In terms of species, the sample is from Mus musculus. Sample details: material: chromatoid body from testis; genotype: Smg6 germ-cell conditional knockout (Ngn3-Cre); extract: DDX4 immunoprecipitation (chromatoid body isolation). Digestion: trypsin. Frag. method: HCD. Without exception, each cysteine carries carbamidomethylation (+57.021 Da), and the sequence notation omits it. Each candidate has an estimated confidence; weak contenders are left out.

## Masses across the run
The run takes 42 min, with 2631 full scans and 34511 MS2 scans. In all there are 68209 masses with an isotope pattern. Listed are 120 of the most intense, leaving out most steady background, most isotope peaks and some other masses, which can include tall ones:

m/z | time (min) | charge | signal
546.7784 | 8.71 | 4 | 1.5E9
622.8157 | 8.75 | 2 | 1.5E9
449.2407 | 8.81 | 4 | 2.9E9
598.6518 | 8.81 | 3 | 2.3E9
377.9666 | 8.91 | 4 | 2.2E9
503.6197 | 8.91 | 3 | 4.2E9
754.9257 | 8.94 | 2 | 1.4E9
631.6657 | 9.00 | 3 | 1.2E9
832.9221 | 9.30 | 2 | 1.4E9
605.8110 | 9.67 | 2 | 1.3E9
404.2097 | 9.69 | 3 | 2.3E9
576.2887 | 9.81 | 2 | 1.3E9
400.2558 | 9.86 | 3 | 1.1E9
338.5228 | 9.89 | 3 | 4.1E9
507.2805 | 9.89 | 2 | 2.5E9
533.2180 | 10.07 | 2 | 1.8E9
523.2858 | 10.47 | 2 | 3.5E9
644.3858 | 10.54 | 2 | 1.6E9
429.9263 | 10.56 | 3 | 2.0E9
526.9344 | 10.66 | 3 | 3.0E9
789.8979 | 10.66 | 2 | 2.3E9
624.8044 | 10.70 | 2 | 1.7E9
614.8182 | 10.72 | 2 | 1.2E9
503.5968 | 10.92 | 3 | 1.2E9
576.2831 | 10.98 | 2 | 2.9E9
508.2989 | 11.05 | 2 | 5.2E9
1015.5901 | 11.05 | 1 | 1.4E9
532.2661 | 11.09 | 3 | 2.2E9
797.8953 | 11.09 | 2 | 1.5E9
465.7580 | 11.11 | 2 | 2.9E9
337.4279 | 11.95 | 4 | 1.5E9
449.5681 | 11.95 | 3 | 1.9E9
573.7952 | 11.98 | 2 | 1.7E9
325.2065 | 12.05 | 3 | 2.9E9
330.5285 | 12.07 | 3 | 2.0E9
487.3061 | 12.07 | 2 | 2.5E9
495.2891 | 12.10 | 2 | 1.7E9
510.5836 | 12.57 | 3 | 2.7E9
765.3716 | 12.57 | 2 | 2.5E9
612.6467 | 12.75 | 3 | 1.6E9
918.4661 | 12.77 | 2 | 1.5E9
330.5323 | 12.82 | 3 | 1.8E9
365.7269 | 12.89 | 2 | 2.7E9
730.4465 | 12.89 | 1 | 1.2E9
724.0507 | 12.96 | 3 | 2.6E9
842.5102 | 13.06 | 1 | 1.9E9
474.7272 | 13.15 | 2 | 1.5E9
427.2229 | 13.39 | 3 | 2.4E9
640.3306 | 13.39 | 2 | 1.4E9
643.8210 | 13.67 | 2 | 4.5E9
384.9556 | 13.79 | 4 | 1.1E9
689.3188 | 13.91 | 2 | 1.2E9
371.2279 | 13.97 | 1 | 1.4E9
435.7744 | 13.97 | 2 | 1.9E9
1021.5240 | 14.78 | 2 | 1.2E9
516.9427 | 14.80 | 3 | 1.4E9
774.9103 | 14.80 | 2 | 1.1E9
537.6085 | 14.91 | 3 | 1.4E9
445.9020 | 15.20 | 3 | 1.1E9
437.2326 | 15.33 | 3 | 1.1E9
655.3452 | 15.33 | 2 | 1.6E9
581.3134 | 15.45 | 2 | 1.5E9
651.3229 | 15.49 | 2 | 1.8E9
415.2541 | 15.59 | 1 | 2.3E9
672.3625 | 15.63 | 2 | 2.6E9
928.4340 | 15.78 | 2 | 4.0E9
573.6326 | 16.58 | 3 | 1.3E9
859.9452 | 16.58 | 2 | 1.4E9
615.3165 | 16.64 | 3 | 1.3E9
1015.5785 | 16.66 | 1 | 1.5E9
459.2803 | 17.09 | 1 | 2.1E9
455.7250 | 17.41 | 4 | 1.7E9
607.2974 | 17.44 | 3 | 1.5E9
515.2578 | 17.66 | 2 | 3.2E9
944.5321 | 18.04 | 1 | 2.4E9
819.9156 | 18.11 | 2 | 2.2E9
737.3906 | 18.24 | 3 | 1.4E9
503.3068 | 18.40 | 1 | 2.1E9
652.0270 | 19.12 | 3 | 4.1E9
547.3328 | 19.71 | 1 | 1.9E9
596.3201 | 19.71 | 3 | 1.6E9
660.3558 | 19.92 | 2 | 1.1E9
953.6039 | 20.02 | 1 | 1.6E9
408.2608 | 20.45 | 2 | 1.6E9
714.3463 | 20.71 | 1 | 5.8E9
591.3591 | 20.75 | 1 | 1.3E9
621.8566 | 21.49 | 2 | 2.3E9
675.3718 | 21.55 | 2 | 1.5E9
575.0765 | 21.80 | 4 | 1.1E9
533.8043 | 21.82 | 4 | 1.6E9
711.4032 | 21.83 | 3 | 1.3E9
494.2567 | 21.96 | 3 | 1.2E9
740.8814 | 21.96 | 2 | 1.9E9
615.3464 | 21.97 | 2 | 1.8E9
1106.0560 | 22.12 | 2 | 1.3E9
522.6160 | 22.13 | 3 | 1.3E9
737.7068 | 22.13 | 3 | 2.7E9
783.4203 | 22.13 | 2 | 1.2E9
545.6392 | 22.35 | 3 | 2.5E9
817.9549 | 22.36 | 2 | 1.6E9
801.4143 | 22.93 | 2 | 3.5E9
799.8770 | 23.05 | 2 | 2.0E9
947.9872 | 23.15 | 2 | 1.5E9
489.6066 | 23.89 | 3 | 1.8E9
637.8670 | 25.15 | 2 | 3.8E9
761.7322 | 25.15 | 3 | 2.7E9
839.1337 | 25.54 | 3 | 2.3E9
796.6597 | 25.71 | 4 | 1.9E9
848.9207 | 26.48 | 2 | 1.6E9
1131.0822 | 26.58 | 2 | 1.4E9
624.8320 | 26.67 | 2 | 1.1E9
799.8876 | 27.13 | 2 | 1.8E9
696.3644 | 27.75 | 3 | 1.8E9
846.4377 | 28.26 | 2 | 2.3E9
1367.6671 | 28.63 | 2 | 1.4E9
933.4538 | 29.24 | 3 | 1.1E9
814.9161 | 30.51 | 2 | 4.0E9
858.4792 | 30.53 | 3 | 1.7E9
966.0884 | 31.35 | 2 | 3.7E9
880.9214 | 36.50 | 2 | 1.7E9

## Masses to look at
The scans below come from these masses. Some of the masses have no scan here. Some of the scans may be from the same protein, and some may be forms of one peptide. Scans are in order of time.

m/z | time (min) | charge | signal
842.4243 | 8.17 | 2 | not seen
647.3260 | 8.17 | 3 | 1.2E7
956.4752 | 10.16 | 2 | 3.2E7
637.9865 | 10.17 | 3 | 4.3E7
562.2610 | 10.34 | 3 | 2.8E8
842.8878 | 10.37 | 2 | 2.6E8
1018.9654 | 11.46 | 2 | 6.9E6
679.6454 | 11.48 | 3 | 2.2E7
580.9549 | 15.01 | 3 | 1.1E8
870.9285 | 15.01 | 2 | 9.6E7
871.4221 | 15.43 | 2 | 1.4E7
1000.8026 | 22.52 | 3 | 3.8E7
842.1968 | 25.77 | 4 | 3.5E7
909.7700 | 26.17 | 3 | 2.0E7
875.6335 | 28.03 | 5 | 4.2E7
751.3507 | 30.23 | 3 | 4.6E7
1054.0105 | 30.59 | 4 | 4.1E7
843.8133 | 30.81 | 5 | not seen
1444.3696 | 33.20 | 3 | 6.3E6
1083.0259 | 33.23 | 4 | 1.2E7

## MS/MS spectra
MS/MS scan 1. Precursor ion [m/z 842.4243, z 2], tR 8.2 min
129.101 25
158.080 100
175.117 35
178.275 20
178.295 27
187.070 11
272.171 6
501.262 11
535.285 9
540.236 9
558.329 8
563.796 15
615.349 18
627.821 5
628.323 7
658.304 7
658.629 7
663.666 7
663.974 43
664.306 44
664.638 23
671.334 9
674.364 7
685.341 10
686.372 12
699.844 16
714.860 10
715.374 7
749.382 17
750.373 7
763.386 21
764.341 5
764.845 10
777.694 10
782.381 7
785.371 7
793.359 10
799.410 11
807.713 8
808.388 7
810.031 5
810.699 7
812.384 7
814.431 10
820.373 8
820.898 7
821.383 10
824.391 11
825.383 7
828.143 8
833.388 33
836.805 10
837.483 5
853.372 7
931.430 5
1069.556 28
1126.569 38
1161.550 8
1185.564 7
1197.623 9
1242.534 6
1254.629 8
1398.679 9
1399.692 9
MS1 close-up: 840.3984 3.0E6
Best candidate: GEVGSGAGPGTQAGPSAKR (prob. 0.99)
From: Ubiquitin carboxyl-terminal hydrolase 19 (Usp19, Q3UJD6)
Ions assigned: 175.117: y1 | 187.070: b2 | 535.285: y11 2+ | 540.236: b7-H2O | 558.329: y5 | 563.796: y12 2+ | 615.349: y6 | 627.821: y14 2+ | 628.323: y14 2+ M+1 | 671.334: y15 2+ | 686.372: y7 | 699.844: y16 2+ | 749.382: y17 2+ | 814.431: y8 | 1069.556: y11 | 1126.569: y12 | 1197.623: y13 | 1254.629: y14 | 1398.679: y16 | 1399.692: y16 M+1

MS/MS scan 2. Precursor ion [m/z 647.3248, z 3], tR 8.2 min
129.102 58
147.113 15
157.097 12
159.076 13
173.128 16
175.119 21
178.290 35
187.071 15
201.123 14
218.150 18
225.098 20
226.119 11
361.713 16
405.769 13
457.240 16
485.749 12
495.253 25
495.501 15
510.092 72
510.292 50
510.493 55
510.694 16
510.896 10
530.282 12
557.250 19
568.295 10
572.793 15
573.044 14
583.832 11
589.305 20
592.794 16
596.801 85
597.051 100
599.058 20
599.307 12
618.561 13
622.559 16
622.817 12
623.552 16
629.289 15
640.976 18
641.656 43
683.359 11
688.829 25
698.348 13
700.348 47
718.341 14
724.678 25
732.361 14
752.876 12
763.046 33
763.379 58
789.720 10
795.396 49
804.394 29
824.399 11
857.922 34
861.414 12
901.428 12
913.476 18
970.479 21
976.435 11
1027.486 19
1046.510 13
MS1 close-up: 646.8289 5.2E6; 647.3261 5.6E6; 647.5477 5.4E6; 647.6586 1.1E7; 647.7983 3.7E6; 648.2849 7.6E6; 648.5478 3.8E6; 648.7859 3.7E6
Best candidate: AQGRGEVGSGAGPGTQAGPSAK (prob. 0.60)
From: Ubiquitin carboxyl-terminal hydrolase 19 (Usp19, Q3UJD6), if the peptide is right
Ions assigned: 129.102: y1-H2O | 147.113: y1 | 201.123: y2-NH3 | 218.150: y2 | 457.240: y10 2+ | 485.749: y11 2+ | 641.656: parent-NH3 3+ | 698.348: b7 | 732.361: b17-H2O 2+ | 824.399: b9-H2O | 913.476: y10 | 970.479: b11 | 1027.486: b12

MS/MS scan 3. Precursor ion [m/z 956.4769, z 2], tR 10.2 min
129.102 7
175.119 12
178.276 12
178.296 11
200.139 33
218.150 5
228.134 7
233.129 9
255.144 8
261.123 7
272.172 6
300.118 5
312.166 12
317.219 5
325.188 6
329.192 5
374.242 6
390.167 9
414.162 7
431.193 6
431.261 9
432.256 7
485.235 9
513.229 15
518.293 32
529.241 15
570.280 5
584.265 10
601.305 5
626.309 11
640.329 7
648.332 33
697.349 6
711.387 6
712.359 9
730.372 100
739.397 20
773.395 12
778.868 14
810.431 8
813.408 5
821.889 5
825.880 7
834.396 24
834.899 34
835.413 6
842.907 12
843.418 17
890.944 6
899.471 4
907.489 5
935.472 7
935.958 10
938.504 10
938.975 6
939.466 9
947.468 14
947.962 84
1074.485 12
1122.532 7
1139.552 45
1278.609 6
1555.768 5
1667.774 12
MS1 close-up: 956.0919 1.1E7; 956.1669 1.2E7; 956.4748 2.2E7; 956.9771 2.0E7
Best candidate: NLPYERPGQQQSGQGPR (prob. 0.99)
From: PAS domain containing repressor 1 (Pasd1, J9JI72)
Ions assigned: 175.119: y1 | 200.139: a2 | 228.134: b2 | 233.129: int. PY-CO | 255.144: y2-NH3 | 261.123: int. PY | 272.172: y2 | 312.166: y3-NH3 | 325.188: b3 | 329.192: y3 | 390.167: int. PYE | 570.280: y11 2+ | 601.305: y6 | 648.332: y12 2+ | 773.395: b6 | 834.396: y15-NH3 2+ | 834.899: y15-NH3 2+ M+1 | 842.907: y15 2+ | 890.944: y16-NH3 2+ | 947.468: parent-H2O 2+ | 947.962: parent-NH3 2+ | 1122.532: y11-NH3 | 1139.552: y11 | 1667.774: y15-NH3

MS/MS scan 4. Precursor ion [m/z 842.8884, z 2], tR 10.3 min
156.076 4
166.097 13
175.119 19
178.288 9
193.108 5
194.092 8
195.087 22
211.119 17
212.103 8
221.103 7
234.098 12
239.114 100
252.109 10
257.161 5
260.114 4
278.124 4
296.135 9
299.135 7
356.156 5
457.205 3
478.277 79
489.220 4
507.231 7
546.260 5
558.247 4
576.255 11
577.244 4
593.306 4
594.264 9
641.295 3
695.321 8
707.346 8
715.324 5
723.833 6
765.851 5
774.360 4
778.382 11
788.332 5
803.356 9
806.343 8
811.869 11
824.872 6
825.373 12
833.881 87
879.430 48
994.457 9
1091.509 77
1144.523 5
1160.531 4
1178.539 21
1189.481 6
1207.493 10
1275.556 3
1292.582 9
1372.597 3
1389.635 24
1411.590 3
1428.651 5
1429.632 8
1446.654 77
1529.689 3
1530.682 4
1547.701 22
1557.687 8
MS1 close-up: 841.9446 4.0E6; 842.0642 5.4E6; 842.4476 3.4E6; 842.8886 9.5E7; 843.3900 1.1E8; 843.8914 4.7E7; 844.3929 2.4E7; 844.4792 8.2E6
Best candidate: HTGPNSPDTANDGFVR (prob. 0.99)
From: Heterogeneous nuclear ribonucleoprotein H (Hnrnph1, O35737) (or a close relative)
Ions assigned: 175.119: y1 | 211.119: a2 | 212.103: int. PN | 221.103: b2-H2O | 239.114: b2 | 257.161: y2-NH3 | 278.124: b3-H2O | 296.135: b3 | 299.135: int. PNS | 356.156: int. GPNS | 478.277: y4 | 489.220: b5-H2O | 507.231: b5 | 546.260: y10 2+ | 576.255: b6-H2O | 593.306: y5 | 594.264: b6 | 695.321: y13 2+ | 707.346: y6 | 715.324: y14-NH3 2+ | 723.833: y14 2+ | 765.851: y15-NH3 2+ | 774.360: y15 2+ | 778.382: y7 | 788.332: b8-H2O | 806.343: b8 | 833.881: parent-H2O 2+ | 879.430: y8 | 994.457: y9 | 1091.509: y10 | 1160.531: y11-H2O | 1178.539: y11 | 1189.481: b12-H2O | 1207.493: b12 | 1275.556: y12-NH3 | 1292.582: y12 | 1372.597: y13-NH3 | 1389.635: y13 | 1411.590: b14 | 1428.651: y14-H2O | 1429.632: y14-NH3 | 1446.654: y14 | 1529.689: y15-H2O | 1530.682: y15-NH3 | 1547.701: y15

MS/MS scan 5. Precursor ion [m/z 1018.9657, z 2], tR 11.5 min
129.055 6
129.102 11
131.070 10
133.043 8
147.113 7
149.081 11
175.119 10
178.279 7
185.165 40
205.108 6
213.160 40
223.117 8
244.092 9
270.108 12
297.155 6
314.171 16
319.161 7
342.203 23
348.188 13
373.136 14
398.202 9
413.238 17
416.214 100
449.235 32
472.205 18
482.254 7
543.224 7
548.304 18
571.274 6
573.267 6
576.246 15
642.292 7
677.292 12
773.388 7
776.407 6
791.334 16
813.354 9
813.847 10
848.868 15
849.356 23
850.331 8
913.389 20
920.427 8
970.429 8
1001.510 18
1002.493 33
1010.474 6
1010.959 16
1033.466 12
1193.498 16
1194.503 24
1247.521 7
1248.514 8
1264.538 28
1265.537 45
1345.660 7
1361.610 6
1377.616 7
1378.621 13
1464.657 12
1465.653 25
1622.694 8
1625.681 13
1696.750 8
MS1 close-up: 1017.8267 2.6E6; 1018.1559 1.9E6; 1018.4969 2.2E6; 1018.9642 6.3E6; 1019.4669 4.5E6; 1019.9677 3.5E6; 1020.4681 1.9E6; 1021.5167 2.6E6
Best candidate: VLEACSIACNKNTCPGDK (prob. 0.99)
From: Serine hydroxymethyltransferase, cytosolic (Shmt1, P50431)
Ions assigned: 129.102: y1-H2O | 133.043: Imm-C(cam) | 147.113: y1 | 185.165: a2 | 213.160: b2 | 270.108: int. PGD | 314.171: int. LEA | 319.161: y3 | 342.203: b3 | 398.202: y4-H2O | 413.238: b4 | 416.214: y4 | 573.267: b5 | 576.246: y5 | 642.292: b6-H2O | 677.292: y6 | 773.388: b7 | 791.334: y7 | 1033.466: y9 | 1193.498: y10 | 1247.521: y11-NH3 | 1264.538: y11 | 1377.616: y12 | 1464.657: y13

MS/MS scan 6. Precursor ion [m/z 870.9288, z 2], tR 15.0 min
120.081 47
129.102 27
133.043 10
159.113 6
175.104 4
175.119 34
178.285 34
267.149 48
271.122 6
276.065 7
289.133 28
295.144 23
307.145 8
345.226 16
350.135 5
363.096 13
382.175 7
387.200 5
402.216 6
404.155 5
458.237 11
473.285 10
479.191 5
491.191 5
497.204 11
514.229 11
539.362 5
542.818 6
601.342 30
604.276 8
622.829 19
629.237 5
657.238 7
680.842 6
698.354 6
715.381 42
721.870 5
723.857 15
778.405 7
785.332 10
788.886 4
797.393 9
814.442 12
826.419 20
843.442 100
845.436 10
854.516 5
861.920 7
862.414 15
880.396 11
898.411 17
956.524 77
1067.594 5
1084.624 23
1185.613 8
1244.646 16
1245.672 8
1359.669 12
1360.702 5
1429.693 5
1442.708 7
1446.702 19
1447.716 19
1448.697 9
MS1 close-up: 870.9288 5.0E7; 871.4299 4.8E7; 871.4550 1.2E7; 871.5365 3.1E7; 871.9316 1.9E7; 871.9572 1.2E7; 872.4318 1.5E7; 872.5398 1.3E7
Best candidate: FFSDCKIQNGAQGIR (prob. 0.99)
From: Heterogeneous nuclear ribonucleoprotein H (Hnrnph1, O35737)
Ions assigned: 120.081: Imm-F | 133.043: Imm-C(cam) | 175.119: y1 | 267.149: a2 | 276.065: int. DC | 289.133: int. CK | 295.144: b2 | 345.226: y3 | 350.135: int. FSD | 363.096: int. SDC | 382.175: b3 | 402.216: int. CKI | 473.285: y4 | 479.191: b4-H2O | 491.191: int. SDCK | 497.204: b4 | 542.818: y10 2+ | 601.342: y6 | 622.829: y11 2+ | 629.237: a5 | 657.238: b5 | 698.354: y7-NH3 | 715.381: y7 | 723.857: y13 2+ | 785.332: b6 | 788.886: y14-NH3 2+ | 797.393: y14 2+ | 826.419: y8-NH3 | 843.442: y8 | 861.920: parent-H2O 2+ | 862.414: parent-NH3 2+ | 880.396: b7-H2O | 898.411: b7 | 956.524: y9 | 1067.594: y10-NH3 | 1084.624: y10 | 1244.646: y11 | 1359.669: y12 | 1429.693: y13-NH3 | 1446.702: y13 | 1447.716: y13 M+1

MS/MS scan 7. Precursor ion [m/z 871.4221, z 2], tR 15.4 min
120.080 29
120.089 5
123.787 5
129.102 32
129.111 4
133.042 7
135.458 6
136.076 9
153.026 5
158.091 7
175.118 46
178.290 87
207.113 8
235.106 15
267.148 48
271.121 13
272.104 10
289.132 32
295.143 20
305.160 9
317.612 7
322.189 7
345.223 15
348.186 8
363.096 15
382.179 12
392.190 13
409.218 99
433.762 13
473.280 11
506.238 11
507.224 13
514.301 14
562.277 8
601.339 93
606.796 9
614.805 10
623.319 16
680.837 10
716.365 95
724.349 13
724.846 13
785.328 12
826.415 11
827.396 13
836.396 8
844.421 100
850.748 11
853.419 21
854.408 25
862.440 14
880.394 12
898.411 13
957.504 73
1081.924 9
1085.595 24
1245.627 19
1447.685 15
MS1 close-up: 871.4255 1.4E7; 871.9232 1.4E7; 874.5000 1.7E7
Relative to scan 6, the neutral mass is about 0.99 Da heavier. Recurring here: scan 6's b2, b3, b6, b7, y1, y3, y4 and y6. Moved by the same mass: that scan's y7 to 716.365, y8 to 844.421, y9 to 957.504, y10 to 1085.595, y11 to 1245.627.
Best candidate: FFSDCKIQN(+0.98)GAQGIR (prob. 0.99)
From: Heterogeneous nuclear ribonucleoprotein H (Hnrnph1, O35737)
Ions assigned: 120.080: Imm-F | 133.042: Imm-C(cam) | 158.091: y1-NH3 | 175.118: y1 | 207.113: int. FS-CO | 235.106: int. FS | 267.148: a2 | 289.132: int. CK | 295.143: b2 | 345.223: y3 | 363.096: int. SDC | 382.179: b3 | 473.280: y4 | 601.339: y6 | 614.805: y11-NH3 2+ | 623.319: y11 2+ | 680.837: y12 2+ | 716.365: y7 | 724.349: y13 2+ | 724.846: y13 2+ M+1 | 785.328: b6 | 827.396: y8-NH3 | 844.421: y8 | 880.394: b7-H2O | 898.411: b7 | 957.504: y9 | 1085.595: y10 | 1245.627: y11 | 1447.685: y13

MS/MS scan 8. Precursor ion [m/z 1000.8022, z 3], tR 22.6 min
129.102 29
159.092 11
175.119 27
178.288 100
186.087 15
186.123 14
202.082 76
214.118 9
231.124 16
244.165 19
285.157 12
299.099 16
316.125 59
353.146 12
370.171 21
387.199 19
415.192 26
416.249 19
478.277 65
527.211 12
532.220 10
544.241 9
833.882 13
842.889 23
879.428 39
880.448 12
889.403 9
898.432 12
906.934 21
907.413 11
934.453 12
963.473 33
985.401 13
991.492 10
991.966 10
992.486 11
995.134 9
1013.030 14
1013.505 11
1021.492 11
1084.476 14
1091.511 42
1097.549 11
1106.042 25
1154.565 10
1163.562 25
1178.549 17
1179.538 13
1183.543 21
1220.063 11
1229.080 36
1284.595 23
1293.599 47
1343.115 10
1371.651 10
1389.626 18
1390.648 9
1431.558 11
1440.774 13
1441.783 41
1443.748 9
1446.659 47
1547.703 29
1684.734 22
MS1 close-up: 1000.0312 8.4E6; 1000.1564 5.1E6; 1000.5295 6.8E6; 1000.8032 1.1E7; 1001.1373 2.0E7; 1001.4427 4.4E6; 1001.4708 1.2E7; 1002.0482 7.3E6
Compared with scan 4, the neutral mass is about 1315.62 Da heavier. Recurring here: scan 4's y1, y4, y8, y10, y11, y13, y14 and y15.
Best candidate: SNNVEMDWVLKHTGPNSPDTANDGFVR (prob. 0.99)
From: Heterogeneous nuclear ribonucleoprotein H (Hnrnph1, O35737)
Ions assigned: 159.092: Imm-W | 175.119: y1 | 186.087: int. AN | 186.123: int. NV-CO | 202.082: b2 | 214.118: int. NV | 299.099: b3-NH3 | 316.125: b3 | 370.171: int. TGPN | 387.199: a4 | 415.192: b4 | 478.277: y4 | 527.211: b5-NH3 | 532.220: int. MDWV | 544.241: b5 | 833.882: y16-H2O 2+ | 842.889: y16 2+ | 879.428: y8 | 898.432: y17-NH3 2+ | 906.934: y17 2+ | 963.473: y18 2+ | 995.134: parent-NH3 3+ | 1091.511: y10 | 1097.549: y20-NH3 2+ | 1106.042: y20 2+ | 1154.565: y21-H2O 2+ | 1163.562: y21 2+ | 1178.549: y11 | 1220.063: y22-H2O 2+ | 1229.080: y22 2+ | 1284.595: y23-H2O 2+ | 1293.599: y23 2+ | 1389.626: y13 | 1446.659: y14 | 1547.703: y15

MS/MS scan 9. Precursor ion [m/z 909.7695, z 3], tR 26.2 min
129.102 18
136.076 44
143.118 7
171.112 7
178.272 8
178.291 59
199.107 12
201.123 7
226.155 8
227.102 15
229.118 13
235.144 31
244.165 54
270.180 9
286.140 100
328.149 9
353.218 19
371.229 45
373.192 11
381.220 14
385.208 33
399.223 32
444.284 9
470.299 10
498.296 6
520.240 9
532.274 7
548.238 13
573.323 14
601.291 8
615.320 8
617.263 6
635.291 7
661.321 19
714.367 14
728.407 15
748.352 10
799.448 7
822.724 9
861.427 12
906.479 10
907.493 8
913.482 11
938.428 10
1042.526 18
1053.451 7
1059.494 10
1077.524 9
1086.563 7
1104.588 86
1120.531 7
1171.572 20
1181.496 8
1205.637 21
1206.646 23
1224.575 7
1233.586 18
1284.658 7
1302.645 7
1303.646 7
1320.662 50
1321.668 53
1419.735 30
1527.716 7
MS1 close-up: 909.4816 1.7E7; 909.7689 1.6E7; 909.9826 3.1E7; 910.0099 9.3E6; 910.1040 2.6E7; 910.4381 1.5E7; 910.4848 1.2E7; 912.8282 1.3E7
Best candidate: VYPETGYINYDQLEENASLFHPK (prob. 0.90)
From: Serine hydroxymethyltransferase, cytosolic (Shmt1, P50431)
Ions assigned: 129.102: y1-H2O | 136.076: Imm-Y | 226.155: y2-H2O | 235.144: a2 | 244.165: y2 | 328.149: int. PET | 381.220: y3 | 520.240: int. YDQL | 661.321: int. PETGYI | 728.407: y6 | 799.448: y7 | 913.482: y8 | 1042.526: y9 | 1171.572: y10 | 1224.575: y21-NH3 2+ | 1284.658: y11 | 1527.716: y13

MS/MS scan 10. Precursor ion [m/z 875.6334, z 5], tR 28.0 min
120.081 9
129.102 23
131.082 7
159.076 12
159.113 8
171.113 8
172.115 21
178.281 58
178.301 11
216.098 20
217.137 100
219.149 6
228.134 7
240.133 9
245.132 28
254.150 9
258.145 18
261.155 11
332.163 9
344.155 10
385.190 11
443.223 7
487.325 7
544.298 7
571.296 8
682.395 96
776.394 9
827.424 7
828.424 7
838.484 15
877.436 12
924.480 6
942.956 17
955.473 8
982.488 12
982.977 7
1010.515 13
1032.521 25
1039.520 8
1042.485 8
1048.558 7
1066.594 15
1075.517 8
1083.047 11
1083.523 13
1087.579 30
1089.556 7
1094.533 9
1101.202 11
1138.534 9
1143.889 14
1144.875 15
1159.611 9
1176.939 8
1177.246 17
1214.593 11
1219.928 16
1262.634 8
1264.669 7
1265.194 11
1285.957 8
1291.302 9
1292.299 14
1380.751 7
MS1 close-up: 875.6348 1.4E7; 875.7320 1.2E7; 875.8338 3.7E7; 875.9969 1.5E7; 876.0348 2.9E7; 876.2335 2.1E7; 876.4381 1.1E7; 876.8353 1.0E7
Best candidate: unknown

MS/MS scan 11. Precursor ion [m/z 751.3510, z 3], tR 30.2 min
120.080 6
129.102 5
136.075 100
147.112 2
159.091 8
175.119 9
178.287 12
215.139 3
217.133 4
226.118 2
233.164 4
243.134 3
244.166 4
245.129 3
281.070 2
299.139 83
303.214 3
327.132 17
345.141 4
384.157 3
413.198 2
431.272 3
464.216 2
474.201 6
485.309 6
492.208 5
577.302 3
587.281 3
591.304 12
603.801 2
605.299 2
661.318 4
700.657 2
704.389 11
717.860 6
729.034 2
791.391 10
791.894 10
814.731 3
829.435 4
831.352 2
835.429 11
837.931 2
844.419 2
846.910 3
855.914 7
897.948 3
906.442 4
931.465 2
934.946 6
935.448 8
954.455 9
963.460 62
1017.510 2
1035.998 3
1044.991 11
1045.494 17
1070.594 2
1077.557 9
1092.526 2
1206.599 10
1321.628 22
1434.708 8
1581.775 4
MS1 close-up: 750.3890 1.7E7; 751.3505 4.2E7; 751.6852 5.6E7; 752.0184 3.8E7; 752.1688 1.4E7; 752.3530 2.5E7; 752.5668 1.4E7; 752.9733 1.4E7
Best candidate: YYGGTEFIDELEMLCQKR (prob. 0.99)
From: Serine hydroxymethyltransferase, cytosolic (Shmt1, P50431)
Ions assigned: 120.080: Imm-F | 136.075: Imm-Y | 175.119: y1 | 215.139: int. EL-CO | 243.134: int. EL | 299.139: a2 | 303.214: y2 | 327.132: b2 | 345.141: int. GGTE | 384.157: b3 | 431.272: y3 | 591.304: y4 | 603.801: y9 2+ | 661.318: y10 2+ | 704.389: y5 | 717.860: y11 2+ | 791.391: y12 2+ | 791.894: y12 2+ M+1 | 835.429: y6 | 846.910: y13-H2O 2+ | 855.914: y13 2+ | 906.442: y14 2+ | 934.946: y15 2+ | 935.448: y15 2+ M+1 | 954.455: y16-H2O 2+ | 963.460: y16 2+ | 1035.998: y17-H2O 2+ | 1044.991: y17 2+ | 1045.494: y17 2+ M+1 | 1077.557: y8 | 1206.599: y9 | 1321.628: y10 | 1434.708: y11 | 1581.775: y12

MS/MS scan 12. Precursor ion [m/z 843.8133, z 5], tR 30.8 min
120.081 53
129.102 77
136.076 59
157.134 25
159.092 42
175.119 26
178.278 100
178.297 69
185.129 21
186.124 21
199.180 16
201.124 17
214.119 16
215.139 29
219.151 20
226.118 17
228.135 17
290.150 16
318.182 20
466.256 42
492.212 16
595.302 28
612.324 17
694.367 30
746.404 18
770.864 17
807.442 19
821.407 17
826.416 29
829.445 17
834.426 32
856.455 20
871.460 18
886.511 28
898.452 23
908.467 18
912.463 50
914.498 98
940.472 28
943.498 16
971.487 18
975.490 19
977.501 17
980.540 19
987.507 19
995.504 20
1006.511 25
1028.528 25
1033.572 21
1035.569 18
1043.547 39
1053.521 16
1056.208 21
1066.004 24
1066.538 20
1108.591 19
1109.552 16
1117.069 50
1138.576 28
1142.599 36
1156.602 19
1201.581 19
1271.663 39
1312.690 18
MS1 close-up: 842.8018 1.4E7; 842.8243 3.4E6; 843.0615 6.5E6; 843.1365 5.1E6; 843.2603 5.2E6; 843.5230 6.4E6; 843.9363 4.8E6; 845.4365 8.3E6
Best candidate: ALQAYHLDPQCWGVNVQPYSGSPANFAVYTALVEPHGR as its M+2 isotope (prob. 0.70) / ALQAYHLDPQCWGVN(+0.98)VQPYSGSPANFAVYTALVEPHGR as its M+1 isotope (prob. 0.10)
Deamidation and a 13C precursor both add about 1 Da.
From: Serine hydroxymethyltransferase, cytosolic (Shmt1, P50431)
Ions assigned (top candidate): 120.081: Imm-F | 136.076: Imm-Y | 157.134: a2 | 159.092: Imm-W | 175.119: y1 | 185.129: b2 | 318.182: int. FAV | 466.256: y4 | 492.212: int. PYSGS | 595.302: y5 | 612.324: y11-H2O 2+ | 694.367: y6 | 770.864: b13 2+ | 807.442: y7 | 871.460: y16 2+ | 912.463: b8 | 943.498: y18 2+ | 1117.069: y21 2+ | 1142.599: y10 | 1312.690: y12

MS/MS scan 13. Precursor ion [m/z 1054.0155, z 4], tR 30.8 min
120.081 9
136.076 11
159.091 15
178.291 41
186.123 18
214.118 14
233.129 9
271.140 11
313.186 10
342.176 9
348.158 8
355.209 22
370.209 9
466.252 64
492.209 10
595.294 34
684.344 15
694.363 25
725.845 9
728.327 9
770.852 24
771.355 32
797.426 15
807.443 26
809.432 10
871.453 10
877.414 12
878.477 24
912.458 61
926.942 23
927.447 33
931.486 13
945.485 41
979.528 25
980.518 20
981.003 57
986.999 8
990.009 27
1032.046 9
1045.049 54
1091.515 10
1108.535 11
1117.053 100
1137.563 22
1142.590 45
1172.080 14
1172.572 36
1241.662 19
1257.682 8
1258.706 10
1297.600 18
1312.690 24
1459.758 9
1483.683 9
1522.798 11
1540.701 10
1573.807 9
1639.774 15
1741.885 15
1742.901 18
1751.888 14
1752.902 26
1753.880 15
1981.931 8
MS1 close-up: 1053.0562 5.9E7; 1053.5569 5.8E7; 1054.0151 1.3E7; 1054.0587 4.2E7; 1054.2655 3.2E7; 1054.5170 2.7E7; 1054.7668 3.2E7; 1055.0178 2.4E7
Best candidate: ALQAYHLDPQCWGVNVQPYSGSPANFAVYTALVEPHGR (prob. 0.99)
From: Serine hydroxymethyltransferase, cytosolic (Shmt1, P50431)
Ions assigned: 120.081: Imm-F | 136.076: Imm-Y | 159.091: Imm-W | 186.123: int. VN-CO | 214.118: int. VN | 271.140: int. GVN | 313.186: b3 | 342.176: int. NVQ | 370.209: int. GVNV | 466.252: y4 | 492.209: int. PYSGS | 595.294: y5 | 684.344: b6 | 694.363: y6 | 770.852: b13 2+ | 771.355: b13 2+ M+1 | 797.426: b7 | 807.443: y7 | 871.453: y16 2+ | 877.414: b15 2+ | 878.477: y8 | 912.458: b8 | 926.942: b16 2+ | 927.447: b16 2+ M+1 | 979.528: y9 | 986.999: y19 2+ | 1108.535: y21-NH3 2+ | 1117.053: y21 2+ | 1137.563: b10 | 1142.590: y10 | 1172.080: y22-H2O 2+ | 1172.572: y22-NH3 2+ | 1241.662: y11 | 1297.600: b11 | 1312.690: y12 | 1459.758: y13 | 1483.683: b12 | 1540.701: b13 | 1573.807: y14 | 1639.774: b14 | 1741.885: y16 | 1742.901: y16 M+1

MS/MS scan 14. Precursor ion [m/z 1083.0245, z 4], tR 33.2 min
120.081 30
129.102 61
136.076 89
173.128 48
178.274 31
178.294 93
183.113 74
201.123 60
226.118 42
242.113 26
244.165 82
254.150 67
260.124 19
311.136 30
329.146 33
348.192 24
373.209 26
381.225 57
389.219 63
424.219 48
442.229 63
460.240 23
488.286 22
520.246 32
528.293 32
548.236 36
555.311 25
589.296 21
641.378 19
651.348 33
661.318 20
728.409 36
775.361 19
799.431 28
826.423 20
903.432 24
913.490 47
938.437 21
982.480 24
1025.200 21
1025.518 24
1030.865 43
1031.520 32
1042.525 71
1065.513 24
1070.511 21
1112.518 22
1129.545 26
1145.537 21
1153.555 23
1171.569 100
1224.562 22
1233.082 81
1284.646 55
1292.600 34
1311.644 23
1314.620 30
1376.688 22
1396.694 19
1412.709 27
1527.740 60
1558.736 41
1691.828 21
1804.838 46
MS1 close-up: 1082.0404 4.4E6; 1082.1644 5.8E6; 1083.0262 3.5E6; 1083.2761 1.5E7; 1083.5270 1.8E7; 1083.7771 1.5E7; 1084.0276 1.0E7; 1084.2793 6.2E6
Against scan 9, the neutral mass is about 1601.78 Da heavier. Recurring here: that scan's y2, y3, y6, y8, y9, y10, y11 and y13.
Best candidate: ISATSIFFESMPYKVYPETGYINYDQLEENASLFHPK (prob. 0.99)
From: Serine hydroxymethyltransferase, cytosolic (Shmt1, P50431)
Ions assigned: 120.081: Imm-F | 129.102: y1-H2O | 136.076: Imm-Y | 173.128: a2 | 183.113: b2-H2O | 201.123: b2 | 242.113: int. SAT-H2O | 244.165: y2 | 254.150: b3-H2O | 260.124: int. SAT | 348.192: int. SIF | 373.209: b4 | 381.225: y3 | 389.219: int. PYK | 442.229: b5-H2O | 460.240: b5 | 488.286: int. PYKV | 528.293: y4 | 548.236: int. PETGY | 555.311: b6-H2O | 641.378: y5 | 651.348: int. PYKVY | 661.318: int. PETGYI | 728.409: y6 | 913.490: y8 | 1042.525: y9 | 1065.513: b10-H2O | 1153.555: y10-H2O | 1171.569: y10 | 1224.562: y21-NH3 2+ | 1233.082: y21 2+ | 1284.646: y11 | 1314.620: y22 2+ | 1412.709: y12 | 1527.740: y13 | 1804.838: y15

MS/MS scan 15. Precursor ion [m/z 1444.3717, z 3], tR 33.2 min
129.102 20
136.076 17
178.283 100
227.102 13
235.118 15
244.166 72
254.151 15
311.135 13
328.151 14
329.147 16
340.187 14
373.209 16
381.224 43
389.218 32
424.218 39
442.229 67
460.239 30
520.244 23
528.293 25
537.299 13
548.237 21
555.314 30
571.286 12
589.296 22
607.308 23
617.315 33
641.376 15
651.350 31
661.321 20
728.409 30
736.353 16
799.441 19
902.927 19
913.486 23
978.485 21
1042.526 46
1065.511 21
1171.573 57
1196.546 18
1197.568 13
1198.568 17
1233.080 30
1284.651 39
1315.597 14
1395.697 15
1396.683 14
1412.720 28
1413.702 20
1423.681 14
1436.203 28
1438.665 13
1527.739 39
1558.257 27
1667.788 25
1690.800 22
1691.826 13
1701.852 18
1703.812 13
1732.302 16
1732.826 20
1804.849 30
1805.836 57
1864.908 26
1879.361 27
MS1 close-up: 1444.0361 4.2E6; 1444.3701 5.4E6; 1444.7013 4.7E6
Best candidate: ISATSIFFESMPYKVYPETGYINYDQLEENASLFHPK as its M+2 isotope (prob. 0.98)
From: Serine hydroxymethyltransferase, cytosolic (Shmt1, P50431)
Ions assigned: 129.102: y1-H2O | 136.076: Imm-Y | 227.102: int. PE | 235.118: int. HP | 244.166: y2 | 254.151: b3-H2O | 328.151: int. PET | 373.209: b4 | 381.224: y3 | 389.218: int. PYK | 442.229: b5-H2O | 460.239: b5 | 528.293: y4 | 548.237: int. PETGY | 555.314: b6-H2O | 641.376: y5 | 651.350: int. PYKVY | 661.321: int. PETGYI | 728.409: y6 | 799.441: y7 | 902.927: y15 2+ | 913.486: y8 | 978.485: b9-H2O | 1042.526: y9 | 1065.511: b10-H2O | 1171.573: y10 | 1197.568: b21-H2O 2+ | 1233.080: y21 2+ | 1284.651: y11 | 1395.697: y12-NH3 | 1412.720: y12 | 1527.739: y13 | 1558.257: y26 2+ | 1690.800: y14 | 1701.852: b15 | 1804.849: y15 | 1864.908: b16

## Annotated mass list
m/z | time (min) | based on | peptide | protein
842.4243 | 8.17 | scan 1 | GEVGSGAGPGTQAGPSAKR | Usp19
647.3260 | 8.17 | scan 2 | AQGRGEVGSGAGPGTQAGPSAK (uncertain) | Usp19, if the peptide is right
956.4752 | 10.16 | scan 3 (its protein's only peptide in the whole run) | NLPYERPGQQQSGQGPR | Pasd1 (rests on one peptide)
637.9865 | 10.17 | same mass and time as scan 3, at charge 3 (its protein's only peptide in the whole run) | NLPYERPGQQQSGQGPR | Pasd1 (rests on one peptide)
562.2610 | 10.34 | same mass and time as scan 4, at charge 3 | HTGPNSPDTANDGFVR | Hnrnph1 (or a close relative)
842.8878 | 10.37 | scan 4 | HTGPNSPDTANDGFVR | Hnrnph1 (or a close relative)
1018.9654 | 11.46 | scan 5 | VLEACSIACNKNTCPGDK | Shmt1
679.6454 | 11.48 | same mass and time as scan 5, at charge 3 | VLEACSIACNKNTCPGDK | Shmt1
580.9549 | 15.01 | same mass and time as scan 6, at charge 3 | FFSDCKIQNGAQGIR | Hnrnph1
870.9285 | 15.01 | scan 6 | FFSDCKIQNGAQGIR | Hnrnph1
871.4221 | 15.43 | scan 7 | FFSDCKIQN(+0.98)GAQGIR | Hnrnph1
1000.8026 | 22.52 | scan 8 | SNNVEMDWVLKHTGPNSPDTANDGFVR | Hnrnph1
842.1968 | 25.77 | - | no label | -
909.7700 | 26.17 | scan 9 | VYPETGYINYDQLEENASLFHPK | Shmt1
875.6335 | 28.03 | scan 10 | no label | -
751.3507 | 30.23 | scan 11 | YYGGTEFIDELEMLCQKR | Shmt1
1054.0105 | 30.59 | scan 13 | ALQAYHLDPQCWGVNVQPYSGSPANFAVYTALVEPHGR | Shmt1
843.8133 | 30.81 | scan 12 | ALQAYHLDPQCWGVNVQPYSGSPANFAVYTALVEPHGR as its M+2 isotope (uncertain) | Shmt1
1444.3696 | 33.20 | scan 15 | ISATSIFFESMPYKVYPETGYINYDQLEENASLFHPK as its M+2 isotope | Shmt1
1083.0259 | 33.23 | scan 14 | ISATSIFFESMPYKVYPETGYINYDQLEENASLFHPK | Shmt1

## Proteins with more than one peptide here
- Scans 4, 6, 7 and 8: 3 peptides of Heterogeneous nuclear ribonucleoprotein H (Hnrnph1, O35737). These scans cover residues 30-44 and 88-114 of its 449 residues. 1 of the peptides could also come from a close relative.
- Scans 5, 9, 11, 12, 13, 14 and 15: 5 peptides of Serine hydroxymethyltransferase, cytosolic (Shmt1, P50431). These scans cover residues 76-131, 154-190 and 370-387 of its 478 residues.